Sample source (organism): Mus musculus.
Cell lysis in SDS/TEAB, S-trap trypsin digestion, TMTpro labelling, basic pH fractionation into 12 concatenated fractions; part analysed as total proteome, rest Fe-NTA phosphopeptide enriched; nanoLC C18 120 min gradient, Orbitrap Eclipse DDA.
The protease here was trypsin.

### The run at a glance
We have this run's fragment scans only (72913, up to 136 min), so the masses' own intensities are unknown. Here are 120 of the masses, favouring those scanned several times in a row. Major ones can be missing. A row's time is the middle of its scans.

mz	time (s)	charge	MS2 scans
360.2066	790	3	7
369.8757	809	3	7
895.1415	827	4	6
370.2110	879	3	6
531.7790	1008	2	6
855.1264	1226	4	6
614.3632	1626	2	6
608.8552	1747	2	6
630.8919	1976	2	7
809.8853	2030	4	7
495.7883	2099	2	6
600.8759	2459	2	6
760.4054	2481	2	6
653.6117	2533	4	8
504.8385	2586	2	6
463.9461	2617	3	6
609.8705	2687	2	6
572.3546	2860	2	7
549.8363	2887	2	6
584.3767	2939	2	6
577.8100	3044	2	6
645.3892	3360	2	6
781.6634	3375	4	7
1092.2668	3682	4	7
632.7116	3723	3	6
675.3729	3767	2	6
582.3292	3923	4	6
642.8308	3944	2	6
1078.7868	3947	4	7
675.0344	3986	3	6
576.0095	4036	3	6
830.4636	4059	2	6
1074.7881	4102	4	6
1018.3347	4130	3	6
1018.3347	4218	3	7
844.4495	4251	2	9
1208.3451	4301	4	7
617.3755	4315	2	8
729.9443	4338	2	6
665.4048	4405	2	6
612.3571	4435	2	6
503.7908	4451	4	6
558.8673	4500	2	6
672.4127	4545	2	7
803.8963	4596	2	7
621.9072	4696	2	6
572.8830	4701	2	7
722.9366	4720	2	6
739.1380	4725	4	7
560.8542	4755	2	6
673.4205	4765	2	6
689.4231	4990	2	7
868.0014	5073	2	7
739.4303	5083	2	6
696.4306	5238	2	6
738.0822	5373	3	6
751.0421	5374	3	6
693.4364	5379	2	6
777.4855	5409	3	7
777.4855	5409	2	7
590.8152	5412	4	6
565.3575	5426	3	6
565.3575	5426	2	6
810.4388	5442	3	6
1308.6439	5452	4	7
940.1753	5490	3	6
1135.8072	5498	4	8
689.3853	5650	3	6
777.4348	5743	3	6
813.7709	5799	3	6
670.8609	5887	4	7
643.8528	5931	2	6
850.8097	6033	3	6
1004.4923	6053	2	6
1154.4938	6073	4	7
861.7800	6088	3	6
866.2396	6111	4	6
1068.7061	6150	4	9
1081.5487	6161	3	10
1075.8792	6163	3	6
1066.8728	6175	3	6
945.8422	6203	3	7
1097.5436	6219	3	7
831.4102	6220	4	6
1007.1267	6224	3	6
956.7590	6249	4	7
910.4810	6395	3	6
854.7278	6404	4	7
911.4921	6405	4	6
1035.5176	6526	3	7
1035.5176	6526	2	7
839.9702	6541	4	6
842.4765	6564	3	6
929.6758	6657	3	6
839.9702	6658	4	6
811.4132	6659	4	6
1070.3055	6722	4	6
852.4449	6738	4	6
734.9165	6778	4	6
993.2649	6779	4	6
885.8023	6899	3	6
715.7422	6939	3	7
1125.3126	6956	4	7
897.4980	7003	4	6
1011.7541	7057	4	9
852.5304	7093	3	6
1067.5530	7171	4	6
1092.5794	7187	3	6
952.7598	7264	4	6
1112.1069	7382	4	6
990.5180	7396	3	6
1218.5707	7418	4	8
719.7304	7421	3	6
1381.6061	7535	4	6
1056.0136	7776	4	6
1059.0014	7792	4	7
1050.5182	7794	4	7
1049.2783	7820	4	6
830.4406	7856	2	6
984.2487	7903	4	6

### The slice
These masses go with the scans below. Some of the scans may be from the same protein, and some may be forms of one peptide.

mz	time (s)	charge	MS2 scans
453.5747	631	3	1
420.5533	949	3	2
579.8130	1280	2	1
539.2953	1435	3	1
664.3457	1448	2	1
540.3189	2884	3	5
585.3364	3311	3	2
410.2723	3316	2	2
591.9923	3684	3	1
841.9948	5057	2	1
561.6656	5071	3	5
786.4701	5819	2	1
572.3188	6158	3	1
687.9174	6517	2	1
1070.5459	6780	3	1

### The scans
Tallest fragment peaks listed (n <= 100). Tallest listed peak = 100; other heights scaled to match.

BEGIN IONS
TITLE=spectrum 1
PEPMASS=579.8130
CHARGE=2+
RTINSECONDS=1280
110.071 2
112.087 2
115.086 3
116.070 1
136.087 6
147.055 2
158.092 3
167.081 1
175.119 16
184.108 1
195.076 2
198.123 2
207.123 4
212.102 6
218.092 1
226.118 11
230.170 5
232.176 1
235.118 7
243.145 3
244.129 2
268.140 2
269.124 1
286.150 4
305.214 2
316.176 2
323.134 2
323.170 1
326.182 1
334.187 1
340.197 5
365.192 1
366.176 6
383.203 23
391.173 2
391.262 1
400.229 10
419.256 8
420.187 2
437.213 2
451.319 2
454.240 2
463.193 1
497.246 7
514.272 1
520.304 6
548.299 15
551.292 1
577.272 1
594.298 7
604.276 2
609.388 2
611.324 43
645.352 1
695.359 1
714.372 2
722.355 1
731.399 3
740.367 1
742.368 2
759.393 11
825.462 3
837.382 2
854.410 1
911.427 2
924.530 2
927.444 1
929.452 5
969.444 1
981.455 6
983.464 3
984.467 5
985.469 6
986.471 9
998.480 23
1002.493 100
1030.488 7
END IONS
Annotated peaks: y1 = 175.119, y3 = 400.229, y4 = 514.272, y5 = 611.324, y6 = 740.367, b1 = 419.256, b2 = 548.299, b3 = 645.352, b4 = 759.393, y1-NH3 = 158.092, y2-NH3 = 286.150, y3-NH3 = 383.203, y4-NH3 = 497.246, y5-NH3 = 594.298, y6-H2O = 722.355, b4-NH3 = 742.368, a1 = 391.262, a2 = 520.304, a4 = 731.399, int. PNPQ = 437.213, immonium R-NH3 = 112.087, cleaved tag = 305.214
Best hit: [TMTpro]-NEPNPQR
P(correct): 0.99
Protein: Beta-1,4-galactosyltransferase 1 (B4galt1, P15535) (or a close relative)

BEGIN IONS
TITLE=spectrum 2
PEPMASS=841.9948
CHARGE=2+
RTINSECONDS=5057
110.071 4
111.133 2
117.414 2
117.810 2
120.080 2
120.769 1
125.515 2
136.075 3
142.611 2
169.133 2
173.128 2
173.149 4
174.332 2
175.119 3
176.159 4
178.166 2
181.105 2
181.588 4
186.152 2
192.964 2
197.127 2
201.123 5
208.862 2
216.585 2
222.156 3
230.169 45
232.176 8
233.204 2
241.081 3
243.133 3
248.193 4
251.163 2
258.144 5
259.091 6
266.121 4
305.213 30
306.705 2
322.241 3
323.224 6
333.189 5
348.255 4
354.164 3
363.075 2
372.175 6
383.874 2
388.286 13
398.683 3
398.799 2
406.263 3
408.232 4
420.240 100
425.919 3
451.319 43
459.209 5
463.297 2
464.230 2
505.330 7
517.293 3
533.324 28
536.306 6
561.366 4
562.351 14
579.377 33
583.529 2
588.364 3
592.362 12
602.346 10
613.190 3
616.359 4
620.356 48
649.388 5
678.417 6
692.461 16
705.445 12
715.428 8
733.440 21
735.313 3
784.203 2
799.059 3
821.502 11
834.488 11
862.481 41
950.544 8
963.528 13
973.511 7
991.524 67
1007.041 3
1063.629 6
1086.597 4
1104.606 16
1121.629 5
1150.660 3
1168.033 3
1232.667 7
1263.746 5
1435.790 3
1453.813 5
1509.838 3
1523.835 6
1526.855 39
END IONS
Annotated peaks: y1 = 451.319, y2 = 579.377, y3 = 692.461, y4 = 821.502, y5 = 950.544, y6 = 1063.629, y7 = 1150.660, y8 = 1263.746, b1 = 420.240, b2 = 533.324, b3 = 620.356, b4 = 733.440, b5 = 862.481, b6 = 991.524, b7 = 1104.606, b8 = 1232.667, y2-H2O = 561.366, y2-NH3 = 562.351, b3-H2O = 602.346, b4-H2O = 715.428, b6-H2O = 973.511, b7-H2O = 1086.597, a2 = 505.330, a3 = 592.362, a4 = 705.445, a5 = 834.488, a6 = 963.528, int. LS-CO = 173.128, int. LS = 201.123, int. EE-H2O = 241.081, int. LE = 243.133, int. EE = 259.091, int. LEE-H2O = 354.164, int. LEE = 372.175, int. SLEE = 459.209, cleaved tag = 305.213
Best hit: [TMTpro]-DLSLEEIQK[TMTpro]
P(correct): 0.99
Protein: Stathmin (Stmn1, P54227) (or a close relative)

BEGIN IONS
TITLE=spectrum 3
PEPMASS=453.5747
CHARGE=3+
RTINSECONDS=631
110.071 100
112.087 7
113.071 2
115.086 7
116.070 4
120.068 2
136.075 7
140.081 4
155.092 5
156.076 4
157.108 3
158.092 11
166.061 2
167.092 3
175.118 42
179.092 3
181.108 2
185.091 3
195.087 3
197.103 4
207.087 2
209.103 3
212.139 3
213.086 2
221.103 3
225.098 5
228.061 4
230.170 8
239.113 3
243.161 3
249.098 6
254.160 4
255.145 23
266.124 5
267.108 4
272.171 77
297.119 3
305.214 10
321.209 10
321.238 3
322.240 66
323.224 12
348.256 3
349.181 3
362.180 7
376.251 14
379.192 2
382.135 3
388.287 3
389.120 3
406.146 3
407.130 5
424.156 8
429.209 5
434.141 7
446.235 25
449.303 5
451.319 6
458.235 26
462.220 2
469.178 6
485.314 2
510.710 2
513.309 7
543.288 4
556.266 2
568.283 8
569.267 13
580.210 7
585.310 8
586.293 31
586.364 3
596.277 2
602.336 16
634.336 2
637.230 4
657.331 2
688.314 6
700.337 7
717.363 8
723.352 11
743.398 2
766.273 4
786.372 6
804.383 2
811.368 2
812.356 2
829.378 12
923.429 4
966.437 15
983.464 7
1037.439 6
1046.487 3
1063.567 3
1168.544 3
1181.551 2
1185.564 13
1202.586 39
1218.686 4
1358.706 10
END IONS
Annotated peaks: y1 = 175.118, y3 = 349.181, y4 = 446.235, y5 = 602.336, y6 = 717.363, y8 = 983.464, b1 = 376.251, b2 = 513.309, b4(2+) = 379.192, y1-H2O = 157.108, y1-NH3 = 158.092, y4-NH3 = 429.209, y5-NH3 = 585.310, y6-NH3 = 700.337, y7-NH3 = 829.378, y8-NH3 = 966.437, a1 = 348.256, a2 = 485.314, parent = 1358.706, int. HED = 382.135, immonium H = 110.071, immonium R-NH3 = 112.087, cleaved tag = 305.214
Best hit: [TMTpro]-AHEDRPSSR
P(correct): 0.99
Protein: Kin of IRRE-like protein 1 (Kirrel1, Q80W68)

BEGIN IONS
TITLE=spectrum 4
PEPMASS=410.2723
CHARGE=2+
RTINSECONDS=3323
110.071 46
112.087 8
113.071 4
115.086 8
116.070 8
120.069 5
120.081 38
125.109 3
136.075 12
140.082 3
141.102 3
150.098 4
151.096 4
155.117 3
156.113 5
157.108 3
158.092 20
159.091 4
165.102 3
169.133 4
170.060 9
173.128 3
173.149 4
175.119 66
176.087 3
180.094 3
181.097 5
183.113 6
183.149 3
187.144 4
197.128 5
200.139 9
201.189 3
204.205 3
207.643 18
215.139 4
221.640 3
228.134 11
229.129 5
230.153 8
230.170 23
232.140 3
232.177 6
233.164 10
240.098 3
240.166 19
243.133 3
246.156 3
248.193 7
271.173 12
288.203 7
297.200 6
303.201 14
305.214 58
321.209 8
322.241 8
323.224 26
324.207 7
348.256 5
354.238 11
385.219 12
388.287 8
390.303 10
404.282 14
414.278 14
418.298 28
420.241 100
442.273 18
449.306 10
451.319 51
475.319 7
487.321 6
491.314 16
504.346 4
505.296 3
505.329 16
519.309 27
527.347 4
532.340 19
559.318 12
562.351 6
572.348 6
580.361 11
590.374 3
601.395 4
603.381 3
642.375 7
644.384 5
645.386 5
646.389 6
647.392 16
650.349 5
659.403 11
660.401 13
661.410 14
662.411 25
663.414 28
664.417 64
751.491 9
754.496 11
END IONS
Annotated peaks: no ion series assigned
Best hit: no peptide assigned

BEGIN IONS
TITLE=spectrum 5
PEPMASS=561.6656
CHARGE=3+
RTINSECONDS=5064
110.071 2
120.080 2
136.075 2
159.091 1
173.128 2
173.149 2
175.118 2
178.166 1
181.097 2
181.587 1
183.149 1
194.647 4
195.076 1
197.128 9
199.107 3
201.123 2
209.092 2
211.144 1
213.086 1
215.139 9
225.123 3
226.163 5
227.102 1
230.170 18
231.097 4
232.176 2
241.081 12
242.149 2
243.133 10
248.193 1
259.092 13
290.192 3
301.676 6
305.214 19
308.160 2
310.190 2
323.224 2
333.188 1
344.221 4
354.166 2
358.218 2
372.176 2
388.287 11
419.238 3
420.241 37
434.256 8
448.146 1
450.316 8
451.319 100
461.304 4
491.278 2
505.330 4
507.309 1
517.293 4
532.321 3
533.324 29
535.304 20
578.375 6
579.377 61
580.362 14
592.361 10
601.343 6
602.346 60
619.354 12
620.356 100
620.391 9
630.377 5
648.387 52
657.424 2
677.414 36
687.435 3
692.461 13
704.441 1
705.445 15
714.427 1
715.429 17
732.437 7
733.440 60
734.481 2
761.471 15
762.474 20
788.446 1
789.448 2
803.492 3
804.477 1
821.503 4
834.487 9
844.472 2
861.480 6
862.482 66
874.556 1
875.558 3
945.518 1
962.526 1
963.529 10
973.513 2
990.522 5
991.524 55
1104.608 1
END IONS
Same neutral mass as scan 2, in a different charge state and at about the same time. Shared peaks include that scan's b4, b5, b6, b7, y1, y2, y3 and y4.
Annotated peaks: y1 = 451.319, y1(2+) = 226.163, y2 = 579.377, y2(2+) = 290.192, y3 = 692.461, y4 = 821.503, y6(2+) = 532.321, b1 = 420.241, b2 = 533.324, b3 = 620.356, b4 = 733.440, b5 = 862.482, b6 = 991.524, b7 = 1104.608, y4-H2O = 803.492, y4-NH3 = 804.477, b3-H2O = 602.346, b4-H2O = 715.429, b5-H2O = 844.472, b6-H2O = 973.513, a2 = 505.330, a3 = 592.361, a4 = 705.445, a5 = 834.487, a6 = 963.529, int. LS-CO = 173.128, int. LS = 201.123, int. LE-CO = 215.139, int. LE-H2O = 225.123, int. EE-CO = 231.097, int. EE-H2O = 241.081, int. IQ = 242.149, int. LE = 243.133, int. EE = 259.092, int. LEE-H2O = 354.166, int. LEE = 372.176, cleaved tag = 305.214
Best hit: [TMTpro]-DLSLEEIQK[TMTpro]
P(correct): 0.99
Protein: Stathmin (Stmn1, P54227) (or a close relative)
Further peaks fit a co-eluting peptide: [TMTpro]-ETLIIEPEK[TMTpro] [z=3] - b2 = 535.304, y2 = 580.362, b3 = 648.387, y3 = 677.414, b4 = 761.471, b5 = 874.556

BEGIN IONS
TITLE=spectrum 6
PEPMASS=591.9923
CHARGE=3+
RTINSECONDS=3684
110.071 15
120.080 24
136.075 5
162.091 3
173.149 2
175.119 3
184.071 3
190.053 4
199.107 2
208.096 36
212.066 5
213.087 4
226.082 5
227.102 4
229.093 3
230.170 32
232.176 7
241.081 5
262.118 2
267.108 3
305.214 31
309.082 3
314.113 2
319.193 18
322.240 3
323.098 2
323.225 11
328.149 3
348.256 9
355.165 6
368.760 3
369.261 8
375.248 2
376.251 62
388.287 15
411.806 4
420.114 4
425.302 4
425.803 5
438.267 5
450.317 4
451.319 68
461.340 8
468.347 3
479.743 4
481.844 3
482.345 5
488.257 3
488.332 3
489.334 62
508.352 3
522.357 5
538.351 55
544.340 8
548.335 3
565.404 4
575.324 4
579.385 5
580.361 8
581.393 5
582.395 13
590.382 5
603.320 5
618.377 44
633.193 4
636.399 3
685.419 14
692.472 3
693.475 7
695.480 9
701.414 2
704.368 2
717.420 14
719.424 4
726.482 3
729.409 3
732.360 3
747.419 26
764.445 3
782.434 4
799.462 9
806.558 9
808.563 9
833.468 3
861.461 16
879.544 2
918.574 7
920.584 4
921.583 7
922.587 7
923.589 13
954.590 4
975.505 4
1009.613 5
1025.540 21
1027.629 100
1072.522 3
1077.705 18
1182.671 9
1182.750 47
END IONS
Annotated peaks: y1 = 451.319, y2 = 538.351, y3 = 685.419, y4 = 799.462, b1 = 376.251, b2 = 489.334, b3 = 618.377, b4 = 747.419, b5 = 861.461, b6 = 975.505, y4-NH3 = 782.434, b4-H2O = 729.409, b7-NH3 = 1072.522, a1 = 348.256, a2 = 461.340, a3 = 590.382, a4 = 719.424, a5 = 833.468, immonium F = 120.080, cleaved tag = 305.214
Best hit: [TMTpro]-AIEENNNFSK[TMTpro]
P(correct): 0.75
Alternative assignments: [TMTpro]-ALEENNNFSK[TMTpro], probability 0.25
Protein: Stathmin (Stmn1, P54227) (or a close relative)

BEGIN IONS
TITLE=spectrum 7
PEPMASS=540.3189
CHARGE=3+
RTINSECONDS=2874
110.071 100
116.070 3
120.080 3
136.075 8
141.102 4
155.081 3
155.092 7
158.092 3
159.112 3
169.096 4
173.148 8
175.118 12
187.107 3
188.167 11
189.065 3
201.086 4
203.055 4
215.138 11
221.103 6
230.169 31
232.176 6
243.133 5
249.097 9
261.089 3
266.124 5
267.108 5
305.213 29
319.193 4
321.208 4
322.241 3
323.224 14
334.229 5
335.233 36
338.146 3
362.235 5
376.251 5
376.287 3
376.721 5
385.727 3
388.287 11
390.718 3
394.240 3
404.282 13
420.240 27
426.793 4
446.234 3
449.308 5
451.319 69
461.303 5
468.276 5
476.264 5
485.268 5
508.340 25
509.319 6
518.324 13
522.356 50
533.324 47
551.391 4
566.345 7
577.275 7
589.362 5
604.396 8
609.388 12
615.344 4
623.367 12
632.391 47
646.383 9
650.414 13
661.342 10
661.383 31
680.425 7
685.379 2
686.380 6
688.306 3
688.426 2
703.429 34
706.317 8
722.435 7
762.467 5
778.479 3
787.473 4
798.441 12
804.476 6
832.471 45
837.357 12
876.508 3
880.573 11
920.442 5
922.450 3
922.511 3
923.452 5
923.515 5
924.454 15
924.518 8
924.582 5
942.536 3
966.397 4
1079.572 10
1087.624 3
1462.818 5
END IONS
Annotated peaks: y1 = 451.319, y2 = 522.356, y3 = 650.414, y4 = 787.473, y4(2+) = 394.240, b1 = 420.240, b2 = 533.324, b3 = 632.391, b4 = 703.429, b5 = 832.471, b6(2+) = 485.268, y4-NH3(2+) = 385.727, b6-H2O(2+) = 476.264, b7-H2O = 1079.572, a3 = 604.396, a5 = 804.476, int. AE = 201.086, int. EH-H2O = 249.097, int. HQ = 266.124, int. EH = 267.108, int. AEH = 338.146, immonium H = 110.071, cleaved tag = 305.213
Best hit: [TMTpro]-DLVAEHQAK[TMTpro]
P(correct): 0.99
Protein: Pseudouridylate synthase RPUSD2 (Rpusd2, Q149F1)
Further peaks fit a co-eluting peptide: [TMTpro]-VEQHVVDGK[TMTpro] [z=3] - y2 = 508.340, y3 = 623.367, b3 = 661.383, y4 = 722.435, b4 = 798.441

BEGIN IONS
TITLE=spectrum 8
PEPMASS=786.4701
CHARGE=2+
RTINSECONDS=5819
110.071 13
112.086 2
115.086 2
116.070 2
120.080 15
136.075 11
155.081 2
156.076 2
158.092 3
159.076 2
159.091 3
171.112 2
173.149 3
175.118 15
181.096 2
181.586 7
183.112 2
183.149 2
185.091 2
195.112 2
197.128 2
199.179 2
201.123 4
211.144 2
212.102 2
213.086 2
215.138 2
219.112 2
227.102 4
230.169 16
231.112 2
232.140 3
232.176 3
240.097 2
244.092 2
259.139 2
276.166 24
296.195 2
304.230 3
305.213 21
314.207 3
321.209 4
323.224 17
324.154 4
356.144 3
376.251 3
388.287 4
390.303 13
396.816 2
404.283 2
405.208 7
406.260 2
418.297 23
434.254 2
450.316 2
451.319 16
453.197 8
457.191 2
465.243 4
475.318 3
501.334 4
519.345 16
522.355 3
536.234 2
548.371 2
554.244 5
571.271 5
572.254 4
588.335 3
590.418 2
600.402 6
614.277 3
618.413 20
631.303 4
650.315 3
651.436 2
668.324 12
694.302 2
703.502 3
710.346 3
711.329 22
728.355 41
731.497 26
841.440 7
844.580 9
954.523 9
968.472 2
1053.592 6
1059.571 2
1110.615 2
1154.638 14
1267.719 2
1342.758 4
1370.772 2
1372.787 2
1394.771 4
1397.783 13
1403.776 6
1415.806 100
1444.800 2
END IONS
Annotated peaks: y1 = 175.118, y2 = 276.166, y3 = 405.208, y5 = 631.303, y6 = 728.355, y7 = 841.440, y8 = 954.523, y9 = 1053.592, y10 = 1154.638, b1 = 418.297, b2 = 519.345, b3 = 618.413, b4 = 731.497, b5 = 844.580, y1-NH3 = 158.092, y2-NH3 = 259.139, y5-NH3 = 614.277, y6-H2O = 710.346, y6-NH3 = 711.329, b2-H2O = 501.334, b3-H2O = 600.402, a1 = 390.303, a3 = 590.418, a4 = 703.502, int. TV-H2O = 183.112, int. IP-CO = 183.149, int. PP = 195.112, int. TV = 201.123, int. IP = 211.144, int. PE = 227.102, int. TVL-H2O = 296.195, int. TVL = 314.207, int. PPE = 324.154, int. PEE = 356.144, int. PPEE = 453.197, int. PEET = 457.191, int. PPEET = 554.244, immonium R-NH3 = 112.086, cleaved tag = 305.213
Best hit: [TMTpro]-LTVLIPPEETR
P(correct): 0.99
Protein: Kin of IRRE-like protein 1 (Kirrel1, Q80W68)

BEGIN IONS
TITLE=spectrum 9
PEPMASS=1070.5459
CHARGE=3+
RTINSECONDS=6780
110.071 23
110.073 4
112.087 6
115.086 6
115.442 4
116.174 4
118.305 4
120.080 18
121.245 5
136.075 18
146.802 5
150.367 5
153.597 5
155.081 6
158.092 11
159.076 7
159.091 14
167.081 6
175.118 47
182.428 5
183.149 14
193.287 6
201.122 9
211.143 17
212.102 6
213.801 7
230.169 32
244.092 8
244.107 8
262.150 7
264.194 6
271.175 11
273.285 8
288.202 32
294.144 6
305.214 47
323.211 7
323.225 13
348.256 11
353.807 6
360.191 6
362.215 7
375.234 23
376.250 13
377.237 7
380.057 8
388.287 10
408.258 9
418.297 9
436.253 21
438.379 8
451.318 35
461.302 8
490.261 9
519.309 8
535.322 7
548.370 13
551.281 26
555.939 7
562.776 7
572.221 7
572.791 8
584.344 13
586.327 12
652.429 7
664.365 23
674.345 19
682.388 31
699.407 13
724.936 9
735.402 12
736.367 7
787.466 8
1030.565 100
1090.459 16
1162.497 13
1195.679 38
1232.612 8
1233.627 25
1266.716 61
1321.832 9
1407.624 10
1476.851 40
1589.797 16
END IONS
Annotated peaks: y1 = 175.118, y2 = 288.202, y3 = 375.234, y4 = 490.261, b1 = 376.250, b5 = 1195.679, b6 = 1266.716, b7(2+) = 682.388, b8 = 1476.851, y1-NH3 = 158.092, y2-NH3 = 271.175, y6-CH4SO = 674.345, y10-CH4SO = 1090.459, a1 = 348.256, immonium R-NH3 = 112.087, immonium F = 120.080, cleaved tag = 305.214
Best hit: [TMTpro]-AK[TMTpro]EEEAPLLFFVAGEDDM[Oxidation]TDSLR at M+2
P(correct): 0.85
Protein: Nucleoredoxin (Nxn, P97346)

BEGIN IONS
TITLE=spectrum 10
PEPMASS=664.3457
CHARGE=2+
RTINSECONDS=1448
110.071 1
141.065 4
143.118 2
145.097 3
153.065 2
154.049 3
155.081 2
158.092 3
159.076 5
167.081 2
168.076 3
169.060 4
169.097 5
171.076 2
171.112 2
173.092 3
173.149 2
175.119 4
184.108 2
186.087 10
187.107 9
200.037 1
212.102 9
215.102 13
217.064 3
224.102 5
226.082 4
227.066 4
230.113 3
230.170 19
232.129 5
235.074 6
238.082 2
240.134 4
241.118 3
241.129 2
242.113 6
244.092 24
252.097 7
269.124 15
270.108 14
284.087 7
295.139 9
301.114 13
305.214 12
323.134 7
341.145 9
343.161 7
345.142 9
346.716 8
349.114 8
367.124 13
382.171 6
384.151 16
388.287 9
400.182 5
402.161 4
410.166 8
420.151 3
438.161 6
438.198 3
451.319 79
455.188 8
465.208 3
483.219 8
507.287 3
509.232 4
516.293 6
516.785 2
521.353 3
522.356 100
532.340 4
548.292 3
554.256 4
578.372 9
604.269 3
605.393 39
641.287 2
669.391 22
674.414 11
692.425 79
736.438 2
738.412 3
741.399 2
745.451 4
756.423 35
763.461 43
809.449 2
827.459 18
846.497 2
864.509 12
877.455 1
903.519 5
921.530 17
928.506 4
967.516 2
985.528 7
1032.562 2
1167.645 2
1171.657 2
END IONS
Annotated peaks: y1 = 451.319, y2 = 522.356, y3 = 669.391, y4 = 756.423, y5 = 827.459, y6 = 928.506, y7 = 985.528, b2 = 215.102, b3 = 343.161, b4 = 400.182, y3-CH4SO = 605.393, y4-CH4SO = 692.425, y4-H2O = 738.412, y5-CH4SO = 763.461, y5-H2O = 809.449, y6-CH4SO = 864.509, y7-CH4SO = 921.530, y7-H2O = 967.516, y8-H2O(2+) = 548.292, b4-H2O = 382.171, b5-H2O = 483.219, b6-H2O = 554.256, b7-H2O = 641.287, a2 = 187.107, int. GTA-H2O = 212.102, int. GTA = 230.113, int. DQG = 301.114, int. DQGT = 402.161, cleaved tag = 305.214
Best hit: VDQGTASM[Oxidation]AK[TMTpro]
P(correct): 0.99
Protein: Isoform 2 of Inhibitor of nuclear factor kappa-B kinase-interacting protein (Ikbip, Q9DBZ1-2)

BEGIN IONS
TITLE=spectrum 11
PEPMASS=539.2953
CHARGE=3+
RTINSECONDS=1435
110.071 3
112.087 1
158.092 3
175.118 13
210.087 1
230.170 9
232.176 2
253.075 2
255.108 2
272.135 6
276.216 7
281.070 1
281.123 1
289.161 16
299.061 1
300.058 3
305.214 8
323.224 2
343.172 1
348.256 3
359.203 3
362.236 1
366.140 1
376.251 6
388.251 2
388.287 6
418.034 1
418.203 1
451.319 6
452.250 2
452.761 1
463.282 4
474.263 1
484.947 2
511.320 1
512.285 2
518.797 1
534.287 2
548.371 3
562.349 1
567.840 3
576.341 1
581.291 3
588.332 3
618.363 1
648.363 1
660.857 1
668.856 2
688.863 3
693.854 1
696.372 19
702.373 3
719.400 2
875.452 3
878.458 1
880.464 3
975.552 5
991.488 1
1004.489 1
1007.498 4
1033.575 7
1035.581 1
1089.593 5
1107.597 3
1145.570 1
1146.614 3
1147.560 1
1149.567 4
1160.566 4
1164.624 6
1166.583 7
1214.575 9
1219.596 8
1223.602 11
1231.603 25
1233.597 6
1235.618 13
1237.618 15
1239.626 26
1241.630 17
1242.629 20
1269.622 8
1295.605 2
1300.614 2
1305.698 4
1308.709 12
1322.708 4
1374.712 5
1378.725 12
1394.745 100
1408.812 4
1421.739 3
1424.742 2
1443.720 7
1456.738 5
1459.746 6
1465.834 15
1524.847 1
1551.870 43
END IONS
Annotated peaks: y1 = 175.118, y2 = 289.161, y3 = 418.203, y6 = 1035.581, y7 = 1164.624, b1 = 452.250, b2 = 581.291, y1-NH3 = 158.092, y2-NH3 = 272.135, y5-NH3(2+) = 474.263, y7-H2O = 1146.614, b3-CH4SO = 588.332, b4-CH4SO = 702.373, b7-NH3 = 1424.742, immonium R-NH3 = 112.087, cleaved tag = 305.214
Best hit: [TMTpro]-M[Oxidation]EANK[TMTpro]ENR
P(correct): 0.90
Protein: Stathmin (Stmn1, P54227)

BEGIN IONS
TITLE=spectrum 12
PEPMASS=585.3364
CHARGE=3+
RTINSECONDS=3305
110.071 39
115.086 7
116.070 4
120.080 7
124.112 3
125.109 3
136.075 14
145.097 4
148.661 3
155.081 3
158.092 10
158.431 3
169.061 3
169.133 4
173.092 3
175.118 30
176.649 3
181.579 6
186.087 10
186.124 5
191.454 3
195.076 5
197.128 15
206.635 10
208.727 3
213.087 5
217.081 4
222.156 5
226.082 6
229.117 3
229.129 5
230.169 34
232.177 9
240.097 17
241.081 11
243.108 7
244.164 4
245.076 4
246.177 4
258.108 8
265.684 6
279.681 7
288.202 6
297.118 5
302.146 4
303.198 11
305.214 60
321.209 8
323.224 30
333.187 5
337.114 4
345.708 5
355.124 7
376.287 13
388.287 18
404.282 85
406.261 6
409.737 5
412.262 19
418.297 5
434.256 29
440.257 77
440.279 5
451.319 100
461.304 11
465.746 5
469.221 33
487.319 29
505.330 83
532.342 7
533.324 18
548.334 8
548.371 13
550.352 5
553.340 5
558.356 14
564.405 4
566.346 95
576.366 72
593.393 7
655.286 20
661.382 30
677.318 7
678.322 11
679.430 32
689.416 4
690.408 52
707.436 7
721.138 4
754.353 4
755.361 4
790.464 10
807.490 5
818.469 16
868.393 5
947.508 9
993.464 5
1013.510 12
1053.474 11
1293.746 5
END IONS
Annotated peaks: y1 = 451.319, y2 = 566.346, y3 = 679.430, y4 = 807.490, b1 = 404.282, b2 = 505.330, b3 = 576.366, b4 = 690.408, b5 = 818.469, b6 = 947.508, y2-H2O = 548.334, y4-NH3 = 790.464, b2-H2O = 487.319, b3-H2O = 558.356, a1 = 376.287, a3 = 548.371, int. TA-CO = 145.097, int. TA-H2O = 155.081, int. AN-CO = 158.092, int. TA = 173.092, int. AN = 186.087, int. ID = 229.117, int. QE-H2O = 240.097, int. NQ = 243.108, int. QE = 258.108, cleaved tag = 305.214
Best hit: [TMTpro]-VTANQEQIDK[TMTpro]
P(correct): 0.99
Protein: X-ray repair cross-complementing protein 6 (Xrcc6, P23475)

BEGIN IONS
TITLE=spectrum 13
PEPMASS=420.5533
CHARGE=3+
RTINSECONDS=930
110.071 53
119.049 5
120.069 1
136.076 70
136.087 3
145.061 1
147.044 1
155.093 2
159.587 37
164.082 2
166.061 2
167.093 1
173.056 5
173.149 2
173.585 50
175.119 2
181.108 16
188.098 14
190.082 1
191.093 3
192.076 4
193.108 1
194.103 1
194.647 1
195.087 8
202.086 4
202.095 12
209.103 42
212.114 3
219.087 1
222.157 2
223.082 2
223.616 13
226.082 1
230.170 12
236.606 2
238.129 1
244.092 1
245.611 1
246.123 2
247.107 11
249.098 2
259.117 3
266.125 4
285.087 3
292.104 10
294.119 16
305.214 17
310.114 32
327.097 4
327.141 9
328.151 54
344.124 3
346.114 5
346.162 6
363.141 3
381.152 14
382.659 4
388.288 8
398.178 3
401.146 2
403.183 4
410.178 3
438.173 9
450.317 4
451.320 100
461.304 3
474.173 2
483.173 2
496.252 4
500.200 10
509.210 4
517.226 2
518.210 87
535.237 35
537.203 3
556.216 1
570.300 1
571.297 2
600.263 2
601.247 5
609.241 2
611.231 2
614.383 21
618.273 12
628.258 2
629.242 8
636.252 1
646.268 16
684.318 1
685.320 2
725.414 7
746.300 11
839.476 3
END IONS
Annotated peaks: y1 = 451.320, y2 = 614.383, b2 = 209.103, b3 = 346.162, b3(2+) = 173.585, b4 = 403.183, b4(2+) = 202.095, b5 = 518.210, b6 = 646.268, y3-NH3 = 725.414, b2-H2O = 191.093, b3-H2O = 328.151, b5-H2O = 500.200, b6-H2O = 628.258, b6-NH3 = 629.242, a2 = 181.108, a6 = 618.273, int. GD-CO = 145.061, int. HG-CO = 167.093, int. GD = 173.056, int. HG = 195.087, int. DQ = 244.092, int. AHG = 266.125, int. HGD = 310.114, int. AHGD = 381.152, int. HGDQ = 438.173, immonium H = 110.071, immonium Y = 136.076, cleaved tag = 305.214
Best hit: HAHGDQYK[TMTpro]
P(correct): 0.99
Protein: Isocitrate dehydrogenase [NADP], mitochondrial (Idh2, P54071)

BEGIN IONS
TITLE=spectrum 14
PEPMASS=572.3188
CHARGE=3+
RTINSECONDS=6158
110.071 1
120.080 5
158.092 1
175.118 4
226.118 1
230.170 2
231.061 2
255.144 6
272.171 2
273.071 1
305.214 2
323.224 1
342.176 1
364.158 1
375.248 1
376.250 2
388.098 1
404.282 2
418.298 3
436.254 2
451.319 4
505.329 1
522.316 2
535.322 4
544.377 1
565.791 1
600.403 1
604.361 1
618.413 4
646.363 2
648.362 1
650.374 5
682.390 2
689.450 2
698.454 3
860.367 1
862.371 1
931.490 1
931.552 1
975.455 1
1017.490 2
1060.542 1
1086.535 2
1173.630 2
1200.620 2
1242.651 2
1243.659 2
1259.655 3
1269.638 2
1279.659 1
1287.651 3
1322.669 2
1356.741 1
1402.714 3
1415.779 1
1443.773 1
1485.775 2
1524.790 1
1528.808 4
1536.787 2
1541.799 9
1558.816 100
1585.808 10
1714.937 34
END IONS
Annotated peaks: y1 = 175.118, y2 = 272.171, y6 = 698.454, b1 = 376.250, b4 = 648.362, b7 = 1017.490, b9 = 1243.659, b10 = 1356.741, b11 = 1443.773, y1-NH3 = 158.092, y2-NH3 = 255.144, y3-NH3 = 342.176, y12-NH3 = 1322.669, a11 = 1415.779, parent = 1714.937, immonium F = 120.080, cleaved tag = 305.214
Best hit: [TMTpro]-ASGQAFELILSPR + a sodium ion in place of a proton (+21.982 Da) (site open)
P(correct): 0.40
Protein: Stathmin (Stmn1, P54227), if the peptide is right

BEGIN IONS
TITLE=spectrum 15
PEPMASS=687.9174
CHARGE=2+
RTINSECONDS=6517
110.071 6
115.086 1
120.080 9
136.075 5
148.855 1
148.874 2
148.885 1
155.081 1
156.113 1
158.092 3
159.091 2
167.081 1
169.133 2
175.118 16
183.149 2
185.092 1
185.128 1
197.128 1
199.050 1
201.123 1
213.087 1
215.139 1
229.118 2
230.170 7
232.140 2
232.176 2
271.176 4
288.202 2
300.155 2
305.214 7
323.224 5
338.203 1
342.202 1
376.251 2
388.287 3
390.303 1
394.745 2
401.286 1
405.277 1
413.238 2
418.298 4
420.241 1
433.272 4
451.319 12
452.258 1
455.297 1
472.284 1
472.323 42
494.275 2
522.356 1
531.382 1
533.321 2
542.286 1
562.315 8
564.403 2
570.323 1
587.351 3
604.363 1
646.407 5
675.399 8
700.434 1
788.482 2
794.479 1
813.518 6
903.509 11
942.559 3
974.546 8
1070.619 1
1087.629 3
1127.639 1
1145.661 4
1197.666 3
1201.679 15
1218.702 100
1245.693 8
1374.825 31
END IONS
Annotated peaks: y1 = 175.118, y2 = 288.202, y3 = 401.286, y4 = 472.323, y5 = 587.351, y6 = 700.434, y7 = 813.518, y8 = 942.559, b1 = 433.272, b2 = 562.315, b3 = 675.399, b4 = 788.482, b5 = 903.509, b6 = 974.546, b7 = 1087.629, y1-NH3 = 158.092, y2-NH3 = 271.176, y4-NH3 = 455.297, y5-NH3 = 570.323, a1 = 405.277, parent = 1374.825, int. LDA = 300.155, int. LLD = 342.202, int. LLDA = 413.238, cleaved tag = 305.214
Best hit: [TMTpro]-QELLDALIR
P(correct): 0.99
Protein: X-ray repair cross-complementing protein 6 (Xrcc6, P23475)

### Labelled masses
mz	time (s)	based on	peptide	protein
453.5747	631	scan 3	[TMTpro]-AHEDRPSSR	Kirrel1
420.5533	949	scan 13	HAHGDQYK[TMTpro]	Idh2
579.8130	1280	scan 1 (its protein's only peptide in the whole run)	[TMTpro]-NEPNPQR	B4galt1 (or a close relative) (rests on one peptide)
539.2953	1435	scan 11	[TMTpro]-M[Oxidation]EANK[TMTpro]ENR	Stmn1
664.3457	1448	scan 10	VDQGTASM[Oxidation]AK[TMTpro]	Ikbip
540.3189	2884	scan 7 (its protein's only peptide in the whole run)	[TMTpro]-DLVAEHQAK[TMTpro]	Rpusd2 (rests on one peptide)
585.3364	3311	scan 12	[TMTpro]-VTANQEQIDK[TMTpro]	Xrcc6
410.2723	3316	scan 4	unknown	-
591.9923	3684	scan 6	[TMTpro]-AIEENNNFSK[TMTpro] (I or L uncertain)	Stmn1 (or a close relative)
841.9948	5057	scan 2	[TMTpro]-DLSLEEIQK[TMTpro]	Stmn1 (or a close relative)
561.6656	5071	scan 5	[TMTpro]-DLSLEEIQK[TMTpro]	Stmn1 (or a close relative)
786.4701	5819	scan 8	[TMTpro]-LTVLIPPEETR	Kirrel1
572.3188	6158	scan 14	[TMTpro]-ASGQAFELILSPR and a sodium ion in place of a proton (+21.982 Da), position not fixed by the fragments (only a guess)	Stmn1, if the peptide is right
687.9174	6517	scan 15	[TMTpro]-QELLDALIR	Xrcc6
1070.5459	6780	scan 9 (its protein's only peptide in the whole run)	[TMTpro]-AK[TMTpro]EEEAPLLFFVAGEDDM[Oxidation]TDSLR at M+2	Nxn (rests on one peptide)

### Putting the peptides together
- Scans 2, 5, 6 and 11: 3 peptides of Stathmin (Stmn1, P54227). These scans cover residues 44-52, 86-95 and 105-112 of its 149 residues. 2 of the peptides could also come from a close relative. Scan 14 may belong here too.
- Scans 3 and 8: 2 peptides of Kin of IRRE-like protein 1 (Kirrel1, Q80W68). These scans cover residues 146-156 and 642-650 of its 789 residues.
- Scans 12 and 15: 2 peptides of X-ray repair cross-complementing protein 6 (Xrcc6, P23475). These scans cover residues 450-459 and 595-603 of its 608 residues.